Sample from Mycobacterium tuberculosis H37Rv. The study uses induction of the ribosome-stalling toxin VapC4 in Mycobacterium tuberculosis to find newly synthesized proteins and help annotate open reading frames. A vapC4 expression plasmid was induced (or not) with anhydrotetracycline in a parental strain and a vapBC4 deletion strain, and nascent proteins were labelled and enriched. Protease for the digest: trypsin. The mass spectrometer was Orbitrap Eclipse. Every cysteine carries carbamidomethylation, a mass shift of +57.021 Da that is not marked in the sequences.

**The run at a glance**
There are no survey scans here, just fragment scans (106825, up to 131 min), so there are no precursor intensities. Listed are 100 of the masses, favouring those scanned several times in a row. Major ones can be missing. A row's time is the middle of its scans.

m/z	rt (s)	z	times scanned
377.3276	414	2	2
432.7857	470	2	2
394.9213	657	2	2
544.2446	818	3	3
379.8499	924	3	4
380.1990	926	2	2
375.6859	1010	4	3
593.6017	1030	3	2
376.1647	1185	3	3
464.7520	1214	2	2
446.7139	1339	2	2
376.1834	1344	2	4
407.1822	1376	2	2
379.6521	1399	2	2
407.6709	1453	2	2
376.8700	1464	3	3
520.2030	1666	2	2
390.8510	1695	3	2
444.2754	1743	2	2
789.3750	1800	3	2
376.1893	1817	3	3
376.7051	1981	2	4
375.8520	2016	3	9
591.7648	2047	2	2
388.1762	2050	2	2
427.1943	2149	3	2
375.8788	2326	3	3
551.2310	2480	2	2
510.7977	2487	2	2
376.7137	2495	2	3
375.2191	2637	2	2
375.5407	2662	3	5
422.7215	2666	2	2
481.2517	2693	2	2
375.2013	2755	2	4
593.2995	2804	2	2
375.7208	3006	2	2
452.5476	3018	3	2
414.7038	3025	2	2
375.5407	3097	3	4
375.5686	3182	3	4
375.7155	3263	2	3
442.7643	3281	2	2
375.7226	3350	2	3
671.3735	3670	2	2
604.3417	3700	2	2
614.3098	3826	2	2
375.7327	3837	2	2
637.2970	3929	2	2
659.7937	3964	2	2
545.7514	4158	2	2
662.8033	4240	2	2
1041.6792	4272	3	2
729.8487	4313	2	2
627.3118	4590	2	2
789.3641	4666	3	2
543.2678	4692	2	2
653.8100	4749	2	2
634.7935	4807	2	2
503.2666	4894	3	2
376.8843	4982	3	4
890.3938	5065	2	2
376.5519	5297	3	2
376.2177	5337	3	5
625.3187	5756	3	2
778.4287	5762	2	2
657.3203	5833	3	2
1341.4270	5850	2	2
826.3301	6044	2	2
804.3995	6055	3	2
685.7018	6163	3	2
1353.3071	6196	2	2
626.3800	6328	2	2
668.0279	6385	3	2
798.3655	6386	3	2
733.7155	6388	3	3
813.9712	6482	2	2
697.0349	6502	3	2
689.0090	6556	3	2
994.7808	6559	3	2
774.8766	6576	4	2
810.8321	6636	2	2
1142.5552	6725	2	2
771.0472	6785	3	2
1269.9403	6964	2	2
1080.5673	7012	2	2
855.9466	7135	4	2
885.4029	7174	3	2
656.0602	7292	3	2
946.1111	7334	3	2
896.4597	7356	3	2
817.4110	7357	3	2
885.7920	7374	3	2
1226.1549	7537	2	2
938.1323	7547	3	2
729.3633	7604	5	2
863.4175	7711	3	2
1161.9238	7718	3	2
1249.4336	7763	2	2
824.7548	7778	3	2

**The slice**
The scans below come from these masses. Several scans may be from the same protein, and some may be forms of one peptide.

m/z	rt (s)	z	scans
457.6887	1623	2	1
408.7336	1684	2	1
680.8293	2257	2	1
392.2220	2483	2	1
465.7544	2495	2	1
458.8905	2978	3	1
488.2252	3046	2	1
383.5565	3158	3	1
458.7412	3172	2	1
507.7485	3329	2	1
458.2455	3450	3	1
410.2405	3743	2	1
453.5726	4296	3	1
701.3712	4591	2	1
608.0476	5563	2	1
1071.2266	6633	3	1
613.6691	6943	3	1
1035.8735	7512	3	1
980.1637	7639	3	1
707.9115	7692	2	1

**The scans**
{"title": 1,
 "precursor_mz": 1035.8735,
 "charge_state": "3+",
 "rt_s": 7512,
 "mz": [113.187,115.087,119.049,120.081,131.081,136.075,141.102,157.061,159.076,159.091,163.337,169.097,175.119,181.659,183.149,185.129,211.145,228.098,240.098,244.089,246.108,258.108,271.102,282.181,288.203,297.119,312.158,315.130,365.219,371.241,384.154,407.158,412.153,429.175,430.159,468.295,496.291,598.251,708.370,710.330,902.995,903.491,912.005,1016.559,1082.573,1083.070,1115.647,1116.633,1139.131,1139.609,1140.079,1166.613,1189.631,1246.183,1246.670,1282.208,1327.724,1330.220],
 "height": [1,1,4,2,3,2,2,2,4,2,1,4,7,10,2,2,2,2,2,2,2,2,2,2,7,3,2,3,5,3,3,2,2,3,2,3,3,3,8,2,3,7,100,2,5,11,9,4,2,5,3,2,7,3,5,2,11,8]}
Ranked matches:
* SASSNPALTLPEDPREIPDVISQALSELR - 90%
Fragment ions: 131.081 [a2], 141.102 [int PA-CO], 159.076 [b2], 169.097 [int PA], 175.119 [y1], 183.149 [int LP-CO], 185.129 [int AL], 211.145 [int LP], 228.098 [b3-H2O], 246.108 [b3], 282.181 [int PAL], 288.203 [y2], 312.158 [int PDV], 315.130 [b4-H2O], 429.175 [b5-H2O], 430.159 [b5-NH3], 496.291 [int PREI], 598.251 [b7-NH3], 708.370 [int PREIPD], 902.995 [y16-H2O^2], 903.491 [y8], 912.005 [y16^2], 1082.573 [y19^2], 1083.070 [y19^2 isotope], 1115.647 [y10], 1189.631 [y21^2], 1246.183 [y22^2], 1327.724 [y12], 1330.220 [y24^2]

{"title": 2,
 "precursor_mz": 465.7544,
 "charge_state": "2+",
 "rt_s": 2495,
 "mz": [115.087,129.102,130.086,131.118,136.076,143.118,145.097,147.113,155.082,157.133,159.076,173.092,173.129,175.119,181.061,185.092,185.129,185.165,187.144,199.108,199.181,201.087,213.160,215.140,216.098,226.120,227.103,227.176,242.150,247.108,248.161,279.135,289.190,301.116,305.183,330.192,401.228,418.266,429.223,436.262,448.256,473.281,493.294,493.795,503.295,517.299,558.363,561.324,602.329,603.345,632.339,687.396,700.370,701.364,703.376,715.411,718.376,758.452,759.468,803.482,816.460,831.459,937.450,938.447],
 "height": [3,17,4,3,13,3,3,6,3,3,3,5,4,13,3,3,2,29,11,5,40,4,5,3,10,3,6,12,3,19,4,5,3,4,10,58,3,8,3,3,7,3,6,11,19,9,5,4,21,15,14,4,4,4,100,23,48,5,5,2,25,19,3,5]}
Ranked matches:
* SQIGGELAR - 90%
Fragment ions: 175.119 [y1], 216.098 [b2], 602.329 [y6], 715.411 [y7]
Probably mixed in: VLDGQLGTK (2+, m/z 465.77): 147.113 [y1], 213.160 [b2], 248.161 [y2], 305.183 [y3], 418.266 [y4], 603.345 [y6], 718.376 [y7], 831.459 [y8]

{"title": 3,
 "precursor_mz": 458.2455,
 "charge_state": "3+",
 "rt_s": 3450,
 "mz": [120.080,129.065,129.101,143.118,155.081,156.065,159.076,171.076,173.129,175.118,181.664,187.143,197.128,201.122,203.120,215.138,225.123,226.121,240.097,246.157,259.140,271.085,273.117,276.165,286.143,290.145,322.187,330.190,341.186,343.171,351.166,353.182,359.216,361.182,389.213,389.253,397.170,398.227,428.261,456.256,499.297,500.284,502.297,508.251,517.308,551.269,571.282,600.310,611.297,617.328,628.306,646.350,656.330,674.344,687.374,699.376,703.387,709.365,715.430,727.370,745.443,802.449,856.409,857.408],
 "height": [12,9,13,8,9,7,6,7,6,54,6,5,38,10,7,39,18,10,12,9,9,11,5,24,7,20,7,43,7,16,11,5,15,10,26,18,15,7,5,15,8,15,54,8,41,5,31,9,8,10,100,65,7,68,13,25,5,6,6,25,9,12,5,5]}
Ranked matches:
* RGEIDGVEQLTR - 99%
Fragment ions: 175.118 [y1], 187.143 [int LT-CO], 197.128 [int LT-H2O], 215.138 [int LT], 259.140 [y2-NH3], 276.165 [y2], 286.143 [b5^2], 343.171 [b3], 389.253 [y3], 428.261 [a4], 456.256 [b4], 499.297 [y4-H2O], 500.284 [y4-NH3], 517.308 [y4], 571.282 [b5], 600.310 [a6], 628.306 [b6], 646.350 [y5], 699.376 [a7], 709.365 [b7-H2O], 727.370 [b7], 856.409 [b8], 857.408 [b8 isotope]

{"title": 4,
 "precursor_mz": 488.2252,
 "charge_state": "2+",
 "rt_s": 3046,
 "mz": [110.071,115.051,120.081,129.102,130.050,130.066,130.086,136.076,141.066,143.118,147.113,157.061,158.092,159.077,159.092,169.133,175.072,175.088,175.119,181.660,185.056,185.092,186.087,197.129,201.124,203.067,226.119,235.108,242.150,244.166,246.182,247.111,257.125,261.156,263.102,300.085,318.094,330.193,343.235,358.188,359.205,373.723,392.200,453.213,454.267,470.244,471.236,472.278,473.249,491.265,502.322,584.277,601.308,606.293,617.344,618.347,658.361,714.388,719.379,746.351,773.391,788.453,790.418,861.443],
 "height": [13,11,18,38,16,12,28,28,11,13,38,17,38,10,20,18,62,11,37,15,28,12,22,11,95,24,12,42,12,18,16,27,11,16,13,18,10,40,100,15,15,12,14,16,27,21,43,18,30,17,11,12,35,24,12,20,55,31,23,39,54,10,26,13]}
Ranked matches:
* DSDWEPVK - 99%
Fragment ions: 129.102 [y1-H2O], 130.086 [y1-NH3], 147.113 [y1], 159.092 [imm. W], 175.072 [a2], 185.056 [b2-H2O], 203.067 [b2], 246.182 [y2], 300.085 [b3-H2O], 318.094 [b3], 343.235 [y3], 454.267 [y4-H2O], 472.278 [y4], 658.361 [y5], 773.391 [y6]
Probably mixed in: NAALDVMNK (2+, m/z 488.25): 186.087 [b2], 257.125 [b3], 261.156 [y2], 392.200 [y3], 491.265 [y4], 606.293 [y5], 719.379 [y6], 790.418 [y7]

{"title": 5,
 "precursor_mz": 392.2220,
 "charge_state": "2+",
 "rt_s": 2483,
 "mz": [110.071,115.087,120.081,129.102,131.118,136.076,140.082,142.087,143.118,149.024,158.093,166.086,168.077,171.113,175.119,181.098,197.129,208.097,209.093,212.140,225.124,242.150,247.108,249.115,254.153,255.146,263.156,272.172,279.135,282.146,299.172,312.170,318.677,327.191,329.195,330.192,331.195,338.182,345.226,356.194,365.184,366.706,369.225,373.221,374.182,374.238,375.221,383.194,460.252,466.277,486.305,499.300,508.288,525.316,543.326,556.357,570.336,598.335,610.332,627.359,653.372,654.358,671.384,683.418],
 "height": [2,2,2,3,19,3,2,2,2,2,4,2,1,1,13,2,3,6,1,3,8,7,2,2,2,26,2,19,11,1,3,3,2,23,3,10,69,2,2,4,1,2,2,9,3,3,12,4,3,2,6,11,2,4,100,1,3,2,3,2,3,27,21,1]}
Ranked matches:
* (pyro)-QLVGLDR - 90%
Fragment ions: 158.093 [y1-NH3], 175.119 [y1], 197.129 [a2], 208.097 [b2-NH3], 225.124 [b2], 460.252 [y4]
Probably mixed in: LQGLTPR (2+, m/z 392.74): 242.150 [b2], 272.172 [y2], 299.172 [b3], 373.221 [y3], 486.305 [y4], 543.326 [y5], 671.384 [y6]

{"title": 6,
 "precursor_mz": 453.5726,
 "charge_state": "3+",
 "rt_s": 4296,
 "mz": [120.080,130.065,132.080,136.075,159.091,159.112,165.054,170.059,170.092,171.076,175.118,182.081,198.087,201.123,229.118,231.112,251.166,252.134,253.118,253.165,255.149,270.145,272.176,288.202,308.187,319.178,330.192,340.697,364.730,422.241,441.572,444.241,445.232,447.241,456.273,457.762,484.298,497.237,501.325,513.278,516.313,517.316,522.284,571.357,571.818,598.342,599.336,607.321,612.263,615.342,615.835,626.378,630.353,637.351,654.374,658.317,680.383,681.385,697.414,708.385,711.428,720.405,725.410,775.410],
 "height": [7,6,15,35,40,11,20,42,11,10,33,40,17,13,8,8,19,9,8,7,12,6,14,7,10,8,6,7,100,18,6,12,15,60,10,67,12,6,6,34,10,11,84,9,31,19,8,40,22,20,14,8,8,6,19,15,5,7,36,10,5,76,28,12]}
Ranked matches: unassigned

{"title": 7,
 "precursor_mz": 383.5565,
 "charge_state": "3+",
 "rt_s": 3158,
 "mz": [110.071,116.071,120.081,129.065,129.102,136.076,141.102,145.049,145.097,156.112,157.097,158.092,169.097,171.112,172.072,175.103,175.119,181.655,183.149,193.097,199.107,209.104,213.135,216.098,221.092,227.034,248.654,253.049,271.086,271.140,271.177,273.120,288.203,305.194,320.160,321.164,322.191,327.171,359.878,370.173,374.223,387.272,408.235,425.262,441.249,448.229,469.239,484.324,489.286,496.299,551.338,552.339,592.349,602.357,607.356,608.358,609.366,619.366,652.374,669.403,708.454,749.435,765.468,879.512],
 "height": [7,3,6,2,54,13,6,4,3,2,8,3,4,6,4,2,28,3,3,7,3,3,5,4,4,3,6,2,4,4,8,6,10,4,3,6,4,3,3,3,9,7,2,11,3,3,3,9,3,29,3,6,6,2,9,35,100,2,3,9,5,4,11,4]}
Ranked matches:
* APTNGVIAHLR - 99%
Fragment ions: 110.071 [imm. H], 141.102 [a2], 158.092 [y1-NH3], 169.097 [b2], 175.119 [y1], 213.135 [y3^2], 248.654 [y4^2], 271.140 [int NGV], 271.177 [y2-NH3], 273.120 [int TNG], 288.203 [y2], 305.194 [y5^2], 359.878 [y10^3], 370.173 [int PTNG], 408.235 [y3-NH3], 425.262 [y3], 469.239 [int PTNGV], 496.299 [y4], 592.349 [y5-NH3], 708.454 [y6], 765.468 [y7], 879.512 [y8]

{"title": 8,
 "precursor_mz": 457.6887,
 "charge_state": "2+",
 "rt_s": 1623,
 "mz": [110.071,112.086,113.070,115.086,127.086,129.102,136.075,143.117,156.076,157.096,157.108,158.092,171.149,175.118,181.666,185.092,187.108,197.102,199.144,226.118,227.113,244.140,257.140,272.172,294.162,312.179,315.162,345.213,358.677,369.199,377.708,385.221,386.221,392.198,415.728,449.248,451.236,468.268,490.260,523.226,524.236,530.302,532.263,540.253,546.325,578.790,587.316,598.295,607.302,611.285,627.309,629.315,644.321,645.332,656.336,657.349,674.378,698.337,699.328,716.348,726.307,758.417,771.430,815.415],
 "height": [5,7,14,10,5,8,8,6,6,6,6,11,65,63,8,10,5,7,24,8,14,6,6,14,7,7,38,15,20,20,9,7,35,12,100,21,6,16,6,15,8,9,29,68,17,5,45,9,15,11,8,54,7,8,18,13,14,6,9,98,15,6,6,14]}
Ranked matches:
* GMDSGEYR - 80%
Fragment ions: 112.086 [imm. R-NH3], 136.075 [imm. Y], 157.108 [y1-H2O], 158.092 [y1-NH3], 175.118 [y1], 524.236 [y4], 611.285 [y5], 726.307 [y6]
Probably mixed in: VVSPYGHR (2+, m/z 457.75): 199.144 [b2], 312.179 [y2], 369.199 [y3], 532.263 [y4], 629.315 [y5], 716.348 [y6], 815.415 [y7]

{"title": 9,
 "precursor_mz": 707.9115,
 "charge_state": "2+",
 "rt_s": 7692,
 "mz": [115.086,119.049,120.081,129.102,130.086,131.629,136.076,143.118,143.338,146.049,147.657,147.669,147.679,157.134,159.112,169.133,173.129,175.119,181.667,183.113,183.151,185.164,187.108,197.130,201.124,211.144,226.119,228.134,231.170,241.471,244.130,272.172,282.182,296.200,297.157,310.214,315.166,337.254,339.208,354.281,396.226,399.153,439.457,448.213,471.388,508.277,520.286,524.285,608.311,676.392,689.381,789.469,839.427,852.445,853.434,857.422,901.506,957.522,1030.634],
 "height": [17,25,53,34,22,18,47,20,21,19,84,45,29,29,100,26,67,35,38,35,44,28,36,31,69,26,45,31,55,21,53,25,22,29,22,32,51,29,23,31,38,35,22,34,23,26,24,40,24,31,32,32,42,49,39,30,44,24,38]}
Ranked matches: unassigned

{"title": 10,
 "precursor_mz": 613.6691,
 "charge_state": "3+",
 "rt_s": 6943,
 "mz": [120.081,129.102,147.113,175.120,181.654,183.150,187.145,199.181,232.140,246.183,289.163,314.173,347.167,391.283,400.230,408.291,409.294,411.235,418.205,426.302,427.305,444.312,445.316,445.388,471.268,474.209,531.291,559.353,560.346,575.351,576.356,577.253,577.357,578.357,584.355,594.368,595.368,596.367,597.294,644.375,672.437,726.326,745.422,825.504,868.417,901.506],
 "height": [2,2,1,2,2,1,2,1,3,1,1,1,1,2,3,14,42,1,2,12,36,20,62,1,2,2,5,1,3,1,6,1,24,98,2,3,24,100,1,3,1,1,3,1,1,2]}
Ranked matches:
* GPVDEDLVLGVTLIADGR - 90%
Fragment ions: 175.120 [y1], 232.140 [y2], 314.173 [y6-NH3^2], 347.167 [y3], 418.205 [y4], 531.291 [y5], 644.375 [y6], 726.326 [b7], 745.422 [y7], 901.506 [y9]

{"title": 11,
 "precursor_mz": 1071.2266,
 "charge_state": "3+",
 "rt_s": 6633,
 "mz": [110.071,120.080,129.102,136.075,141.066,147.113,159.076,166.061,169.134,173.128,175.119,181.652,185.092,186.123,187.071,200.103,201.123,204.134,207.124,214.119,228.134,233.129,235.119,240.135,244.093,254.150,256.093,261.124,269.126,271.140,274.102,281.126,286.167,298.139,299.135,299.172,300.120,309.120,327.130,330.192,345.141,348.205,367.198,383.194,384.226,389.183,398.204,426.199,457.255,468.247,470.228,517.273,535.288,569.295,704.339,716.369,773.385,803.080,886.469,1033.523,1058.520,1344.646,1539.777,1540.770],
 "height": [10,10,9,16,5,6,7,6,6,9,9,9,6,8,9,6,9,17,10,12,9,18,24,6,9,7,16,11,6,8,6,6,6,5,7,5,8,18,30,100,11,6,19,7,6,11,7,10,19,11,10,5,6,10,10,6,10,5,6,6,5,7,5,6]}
Ranked matches:
* ADGTVQASLVNVGLLPHPVSGEPSLGFTTYGK - 90%
Fragment ions: 110.071 [imm. H], 120.080 [imm. F], 129.102 [y1-H2O], 136.075 [imm. Y], 147.113 [y1], 159.076 [a2], 186.123 [y2-H2O], 187.071 [b2], 204.134 [y2], 244.093 [b3], 256.093 [int DGT-H2O], 271.140 [int NVG], 274.102 [int DGT], 299.172 [int VQA], 327.130 [b4-H2O], 345.141 [b4], 348.205 [int LPH], 367.198 [y3], 384.226 [int NVGL], 426.199 [b5-H2O], 468.247 [y4], 470.228 [int PVSGE], 569.295 [y5], 716.369 [y6], 773.385 [y7], 886.469 [y8], 1539.777 [y15], 1540.770 [y15 isotope]

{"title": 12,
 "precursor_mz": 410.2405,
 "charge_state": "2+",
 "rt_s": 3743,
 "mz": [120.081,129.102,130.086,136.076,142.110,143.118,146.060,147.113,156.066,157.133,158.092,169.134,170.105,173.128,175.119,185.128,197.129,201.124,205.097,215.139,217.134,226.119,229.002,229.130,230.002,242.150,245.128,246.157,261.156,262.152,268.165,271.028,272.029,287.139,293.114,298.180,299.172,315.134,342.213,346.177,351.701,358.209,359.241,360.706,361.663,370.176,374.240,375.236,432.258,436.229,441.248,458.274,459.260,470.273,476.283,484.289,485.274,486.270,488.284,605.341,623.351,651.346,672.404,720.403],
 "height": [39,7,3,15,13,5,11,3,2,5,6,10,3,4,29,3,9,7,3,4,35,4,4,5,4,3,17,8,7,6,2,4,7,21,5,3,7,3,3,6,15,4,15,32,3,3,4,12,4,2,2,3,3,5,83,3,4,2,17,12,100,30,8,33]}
Ranked matches:
* VPFTLSR - 99%
Fragment ions: 120.081 [imm. F], 158.092 [y1-NH3], 169.134 [a2], 173.128 [int LS-CO], 175.119 [y1], 197.129 [b2], 201.124 [int LS], 215.139 [int TL], 245.128 [y2-NH3], 262.152 [y2], 346.177 [int PFT], 351.701 [y6-H2O^2], 358.209 [y3-NH3], 360.706 [y6^2], 375.236 [y3], 458.274 [y4-H2O], 459.260 [y4-NH3], 476.283 [y4], 605.341 [y5-H2O], 623.351 [y5], 720.403 [y6]

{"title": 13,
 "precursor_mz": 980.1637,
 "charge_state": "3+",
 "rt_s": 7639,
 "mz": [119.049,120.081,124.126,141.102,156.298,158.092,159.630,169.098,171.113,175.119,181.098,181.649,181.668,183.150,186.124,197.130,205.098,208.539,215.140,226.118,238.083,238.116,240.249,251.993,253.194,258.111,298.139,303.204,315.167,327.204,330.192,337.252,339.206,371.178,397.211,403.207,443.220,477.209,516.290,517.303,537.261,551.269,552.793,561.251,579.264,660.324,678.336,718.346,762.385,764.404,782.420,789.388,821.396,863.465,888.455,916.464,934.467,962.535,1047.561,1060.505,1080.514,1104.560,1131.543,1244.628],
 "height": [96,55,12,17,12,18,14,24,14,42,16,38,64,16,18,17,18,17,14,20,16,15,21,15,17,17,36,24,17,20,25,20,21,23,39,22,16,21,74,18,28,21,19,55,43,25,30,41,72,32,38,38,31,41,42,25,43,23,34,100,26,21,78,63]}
Ranked matches:
* CPLTSYVLIGFSQGAVIAGDVASDIGNGR with an M+1 precursor - 98%
Fragment ions: 120.081 [imm. F], 158.092 [y1-NH3], 175.119 [y1], 371.178 [b3], 403.207 [y4], 516.290 [y5], 718.346 [y7], 789.388 [y8], 821.396 [b7], 888.455 [y9], 916.464 [b8-H2O], 934.467 [b8], 1047.561 [b9], 1060.505 [y11], 1131.543 [y12], 1244.628 [y13]

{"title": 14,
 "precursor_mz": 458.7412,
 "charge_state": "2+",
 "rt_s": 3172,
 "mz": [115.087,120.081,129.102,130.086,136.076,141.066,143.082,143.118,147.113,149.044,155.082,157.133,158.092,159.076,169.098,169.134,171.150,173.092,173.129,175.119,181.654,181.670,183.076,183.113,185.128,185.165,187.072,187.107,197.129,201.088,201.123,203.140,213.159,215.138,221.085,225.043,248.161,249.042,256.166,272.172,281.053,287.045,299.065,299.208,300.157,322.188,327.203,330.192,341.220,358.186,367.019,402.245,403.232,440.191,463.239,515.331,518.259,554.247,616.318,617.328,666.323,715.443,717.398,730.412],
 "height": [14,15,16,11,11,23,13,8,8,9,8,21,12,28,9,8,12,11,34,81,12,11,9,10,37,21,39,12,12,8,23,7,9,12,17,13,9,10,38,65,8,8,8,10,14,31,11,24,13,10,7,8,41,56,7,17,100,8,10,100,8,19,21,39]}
Ranked matches:
* GEIVDIDR - 99%
Fragment ions: 158.092 [y1-NH3], 159.076 [a2], 175.119 [y1], 187.072 [b2], 300.157 [b3], 403.232 [y3], 518.259 [y4], 617.328 [y5], 730.412 [y6]

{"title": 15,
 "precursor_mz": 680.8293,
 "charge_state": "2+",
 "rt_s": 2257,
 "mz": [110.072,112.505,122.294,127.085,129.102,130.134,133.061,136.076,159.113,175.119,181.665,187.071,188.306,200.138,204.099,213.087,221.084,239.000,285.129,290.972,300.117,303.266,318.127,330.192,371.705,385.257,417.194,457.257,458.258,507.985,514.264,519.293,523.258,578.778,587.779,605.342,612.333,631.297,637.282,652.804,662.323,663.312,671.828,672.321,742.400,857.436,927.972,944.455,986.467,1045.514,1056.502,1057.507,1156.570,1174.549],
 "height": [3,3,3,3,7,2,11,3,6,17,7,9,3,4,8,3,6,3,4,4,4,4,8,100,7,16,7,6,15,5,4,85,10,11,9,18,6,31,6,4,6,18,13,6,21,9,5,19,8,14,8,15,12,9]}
Ranked matches:
* VSETSDHGYPIR - 99%
Fragment ions: 110.072 [imm. H], 136.076 [imm. Y], 159.113 [a2], 175.119 [y1], 371.705 [y6^2], 385.257 [y3], 417.194 [b4], 523.258 [y9^2], 578.778 [y10-H2O^2], 587.779 [y10^2], 605.342 [y5], 631.297 [y11^2], 671.828 [prec-H2O^2], 672.321 [prec-NH3^2], 742.400 [y6], 857.436 [y7], 944.455 [y8], 1045.514 [y9], 1174.549 [y10]

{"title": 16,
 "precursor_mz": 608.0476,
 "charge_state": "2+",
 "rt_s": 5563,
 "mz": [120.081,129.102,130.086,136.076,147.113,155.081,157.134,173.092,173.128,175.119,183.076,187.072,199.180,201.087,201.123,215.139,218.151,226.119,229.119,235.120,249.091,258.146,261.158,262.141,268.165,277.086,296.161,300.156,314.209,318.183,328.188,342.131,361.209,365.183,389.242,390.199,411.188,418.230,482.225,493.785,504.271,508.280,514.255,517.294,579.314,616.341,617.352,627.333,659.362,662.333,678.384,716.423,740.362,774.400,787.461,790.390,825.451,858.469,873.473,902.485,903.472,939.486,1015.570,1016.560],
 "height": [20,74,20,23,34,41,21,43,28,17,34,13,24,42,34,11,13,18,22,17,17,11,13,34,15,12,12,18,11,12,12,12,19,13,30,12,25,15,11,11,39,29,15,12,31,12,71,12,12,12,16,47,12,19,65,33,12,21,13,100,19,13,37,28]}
Ranked matches: none found
A peptide near this m/z would explain some peaks: EAIDAVLDLEK (2+, m/z 608.33): 147.113 [y1], 201.087 [b2], 389.242 [y3], 617.352 [y5], 716.423 [y6], 787.461 [y7], 902.485 [y8], 1015.570 [y9]

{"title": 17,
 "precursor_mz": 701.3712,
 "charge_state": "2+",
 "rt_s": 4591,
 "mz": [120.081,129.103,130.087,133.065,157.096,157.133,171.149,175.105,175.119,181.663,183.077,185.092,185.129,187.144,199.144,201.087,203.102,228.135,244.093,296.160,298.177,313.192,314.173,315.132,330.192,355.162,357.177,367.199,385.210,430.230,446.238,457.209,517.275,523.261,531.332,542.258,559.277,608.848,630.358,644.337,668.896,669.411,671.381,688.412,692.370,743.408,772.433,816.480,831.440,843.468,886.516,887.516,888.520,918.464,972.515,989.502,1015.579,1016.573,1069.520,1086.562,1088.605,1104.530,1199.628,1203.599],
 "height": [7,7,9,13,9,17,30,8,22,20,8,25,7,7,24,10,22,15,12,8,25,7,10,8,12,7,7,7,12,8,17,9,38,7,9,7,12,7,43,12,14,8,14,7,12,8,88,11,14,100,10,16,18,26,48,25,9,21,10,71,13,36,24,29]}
Ranked matches:
* TTLNEAAALAAAER - 99%
Fragment ions: 157.133 [int AL-CO], 175.105 [a2], 175.119 [y1], 183.077 [int EA-H2O], 185.092 [b2-H2O], 185.129 [int AL], 201.087 [int EA], 203.102 [b2], 228.135 [int LN], 244.093 [int NE], 298.177 [b3-H2O], 315.132 [int NEA], 357.177 [int LNE], 430.230 [b4], 446.238 [y4], 517.275 [y5], 559.277 [b5], 630.358 [y6], 692.370 [prec-H2O^2], 772.433 [y8], 843.468 [y9], 972.515 [y10], 1069.520 [y11-NH3], 1086.562 [y11], 1199.628 [y12]

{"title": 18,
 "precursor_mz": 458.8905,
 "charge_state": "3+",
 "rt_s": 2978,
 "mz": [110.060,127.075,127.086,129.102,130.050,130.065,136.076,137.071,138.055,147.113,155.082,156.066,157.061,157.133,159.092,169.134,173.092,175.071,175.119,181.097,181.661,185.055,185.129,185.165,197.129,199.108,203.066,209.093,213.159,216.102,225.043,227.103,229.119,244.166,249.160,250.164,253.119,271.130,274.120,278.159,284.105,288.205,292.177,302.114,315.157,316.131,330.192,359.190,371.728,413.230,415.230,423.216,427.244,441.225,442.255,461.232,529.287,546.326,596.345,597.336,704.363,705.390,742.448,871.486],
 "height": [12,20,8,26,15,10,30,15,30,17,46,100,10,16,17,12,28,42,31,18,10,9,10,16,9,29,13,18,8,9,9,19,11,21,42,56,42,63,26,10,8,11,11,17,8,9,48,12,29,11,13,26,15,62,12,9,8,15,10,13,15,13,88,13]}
Compared with scan 4, the neutral mass is about 399.21 Da heavier. Recurring here: that scan's b2 and y1. Moved by the same mass: that scan's y3 to 742.448 (y7 here), y4 to 871.486 (y8 here).
Ranked matches:
* DSDWEPVKEAAK - 99%
Fragment ions: 129.102 [y1-H2O], 147.113 [y1], 159.092 [imm. W], 175.071 [a2], 185.055 [b2-H2O], 203.066 [b2], 371.728 [y7^2], 427.244 [y8-H2O^2], 529.287 [y9^2], 546.326 [y5], 742.448 [y7], 871.486 [y8]

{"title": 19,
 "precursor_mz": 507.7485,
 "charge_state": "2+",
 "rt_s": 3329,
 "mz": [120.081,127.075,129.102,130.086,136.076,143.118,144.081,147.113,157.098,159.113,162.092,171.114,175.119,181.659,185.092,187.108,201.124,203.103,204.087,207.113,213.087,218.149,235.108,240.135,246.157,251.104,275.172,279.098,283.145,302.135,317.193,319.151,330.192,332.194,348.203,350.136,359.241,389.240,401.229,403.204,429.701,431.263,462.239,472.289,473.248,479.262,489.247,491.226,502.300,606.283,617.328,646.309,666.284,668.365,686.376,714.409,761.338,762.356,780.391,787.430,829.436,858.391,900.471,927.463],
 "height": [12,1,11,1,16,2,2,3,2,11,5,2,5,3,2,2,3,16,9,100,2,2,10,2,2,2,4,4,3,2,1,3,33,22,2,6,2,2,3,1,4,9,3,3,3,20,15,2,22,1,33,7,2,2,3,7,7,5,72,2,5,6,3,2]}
Ranked matches:
* SFYDAVGGAK - 99%
Fragment ions: 120.081 [imm. F], 129.102 [y1-H2O], 130.086 [y1-NH3], 136.076 [imm. Y], 143.118 [int AV-CO], 147.113 [y1], 157.098 [int VG], 171.114 [int AV], 201.124 [y2-NH3], 207.113 [a2], 218.149 [y2], 235.108 [b2], 251.104 [int YD-CO], 275.172 [y3], 279.098 [int YD], 332.194 [y4], 350.136 [int YDA], 431.263 [y5], 502.300 [y6], 617.328 [y7], 780.391 [y8], 927.463 [y9]

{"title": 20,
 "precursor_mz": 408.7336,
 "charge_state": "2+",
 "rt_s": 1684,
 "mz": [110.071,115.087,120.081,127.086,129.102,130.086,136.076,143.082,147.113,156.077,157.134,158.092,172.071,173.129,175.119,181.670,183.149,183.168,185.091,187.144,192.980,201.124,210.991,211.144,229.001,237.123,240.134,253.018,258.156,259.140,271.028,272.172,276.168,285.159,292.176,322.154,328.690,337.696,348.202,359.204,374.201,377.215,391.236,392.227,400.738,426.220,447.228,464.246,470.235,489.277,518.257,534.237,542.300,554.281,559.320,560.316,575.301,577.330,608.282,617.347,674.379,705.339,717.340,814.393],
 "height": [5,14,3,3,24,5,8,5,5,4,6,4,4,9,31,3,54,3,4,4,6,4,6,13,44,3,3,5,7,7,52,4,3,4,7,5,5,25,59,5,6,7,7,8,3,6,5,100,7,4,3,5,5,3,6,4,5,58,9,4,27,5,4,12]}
Ranked matches:
* AAPLSTTR - 99%
Fragment ions: 115.087 [a2], 143.082 [b2], 158.092 [y1-NH3], 173.129 [int LS-CO], 175.119 [y1], 183.149 [int PL-CO], 201.124 [int LS], 211.144 [int PL], 240.134 [b3], 258.156 [y2-H2O], 259.140 [y2-NH3], 276.168 [y2], 328.690 [y6-H2O^2], 337.696 [y6^2], 359.204 [y3-H2O], 377.215 [y3], 464.246 [y4], 559.320 [y5-H2O], 577.330 [y5], 674.379 [y6]

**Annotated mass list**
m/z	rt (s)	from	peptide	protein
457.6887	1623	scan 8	GMDSGEYR (uncertain)	nucS, if the peptide is right
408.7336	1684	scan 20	AAPLSTTR	PPE52
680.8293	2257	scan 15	VSETSDHGYPIR	enc
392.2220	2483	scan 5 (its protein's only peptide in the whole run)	(pyro)-QLVGLDR	Rv3402c (rests on one peptide)
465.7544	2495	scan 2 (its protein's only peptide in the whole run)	SQIGGELAR	Rv2073c (or a close relative) (rests on one peptide)
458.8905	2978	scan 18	DSDWEPVKEAAK	enc
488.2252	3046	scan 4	DSDWEPVK	enc
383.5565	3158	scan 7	APTNGVIAHLR	enc
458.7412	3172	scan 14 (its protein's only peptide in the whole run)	GEIVDIDR	Rv2286c (rests on one peptide)
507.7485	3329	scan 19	SFYDAVGGAK	glbO
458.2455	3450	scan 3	RGEIDGVEQLTR	nucS
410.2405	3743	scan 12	VPFTLSR	enc
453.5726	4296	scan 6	unknown	-
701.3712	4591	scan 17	TTLNEAAALAAAER	Conserved protein (O07754)
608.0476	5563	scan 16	unknown	-
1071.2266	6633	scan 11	ADGTVQASLVNVGLLPHPVSGEPSLGFTTYGK	Conserved protein (O07754)
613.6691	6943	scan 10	GPVDEDLVLGVTLIADGR	cut6
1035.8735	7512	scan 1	SASSNPALTLPEDPREIPDVISQALSELR	enc
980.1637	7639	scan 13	CPLTSYVLIGFSQGAVIAGDVASDIGNGR with an M+1 precursor	cut6
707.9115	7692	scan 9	unknown	-

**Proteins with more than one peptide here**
- Scans 1, 4, 7, 12, 15 and 18: 6 peptides of Type 1 encapsulin shell protein (enc, I6WZG6). These scans cover residues 60-70, 80-86, 98-109, 133-161 and 181-192 of its 265 residues.
- Scans 10 and 13: 2 peptides of Carboxylesterase/lipase Culp6 (cut6, O53581). These scans cover residues 164-210 of its 336 residues.
- Scans 11 and 17: 2 peptides of Conserved protein (Rv1875, O07754). These scans cover residues 2-15 and 25-56 of its 147 residues.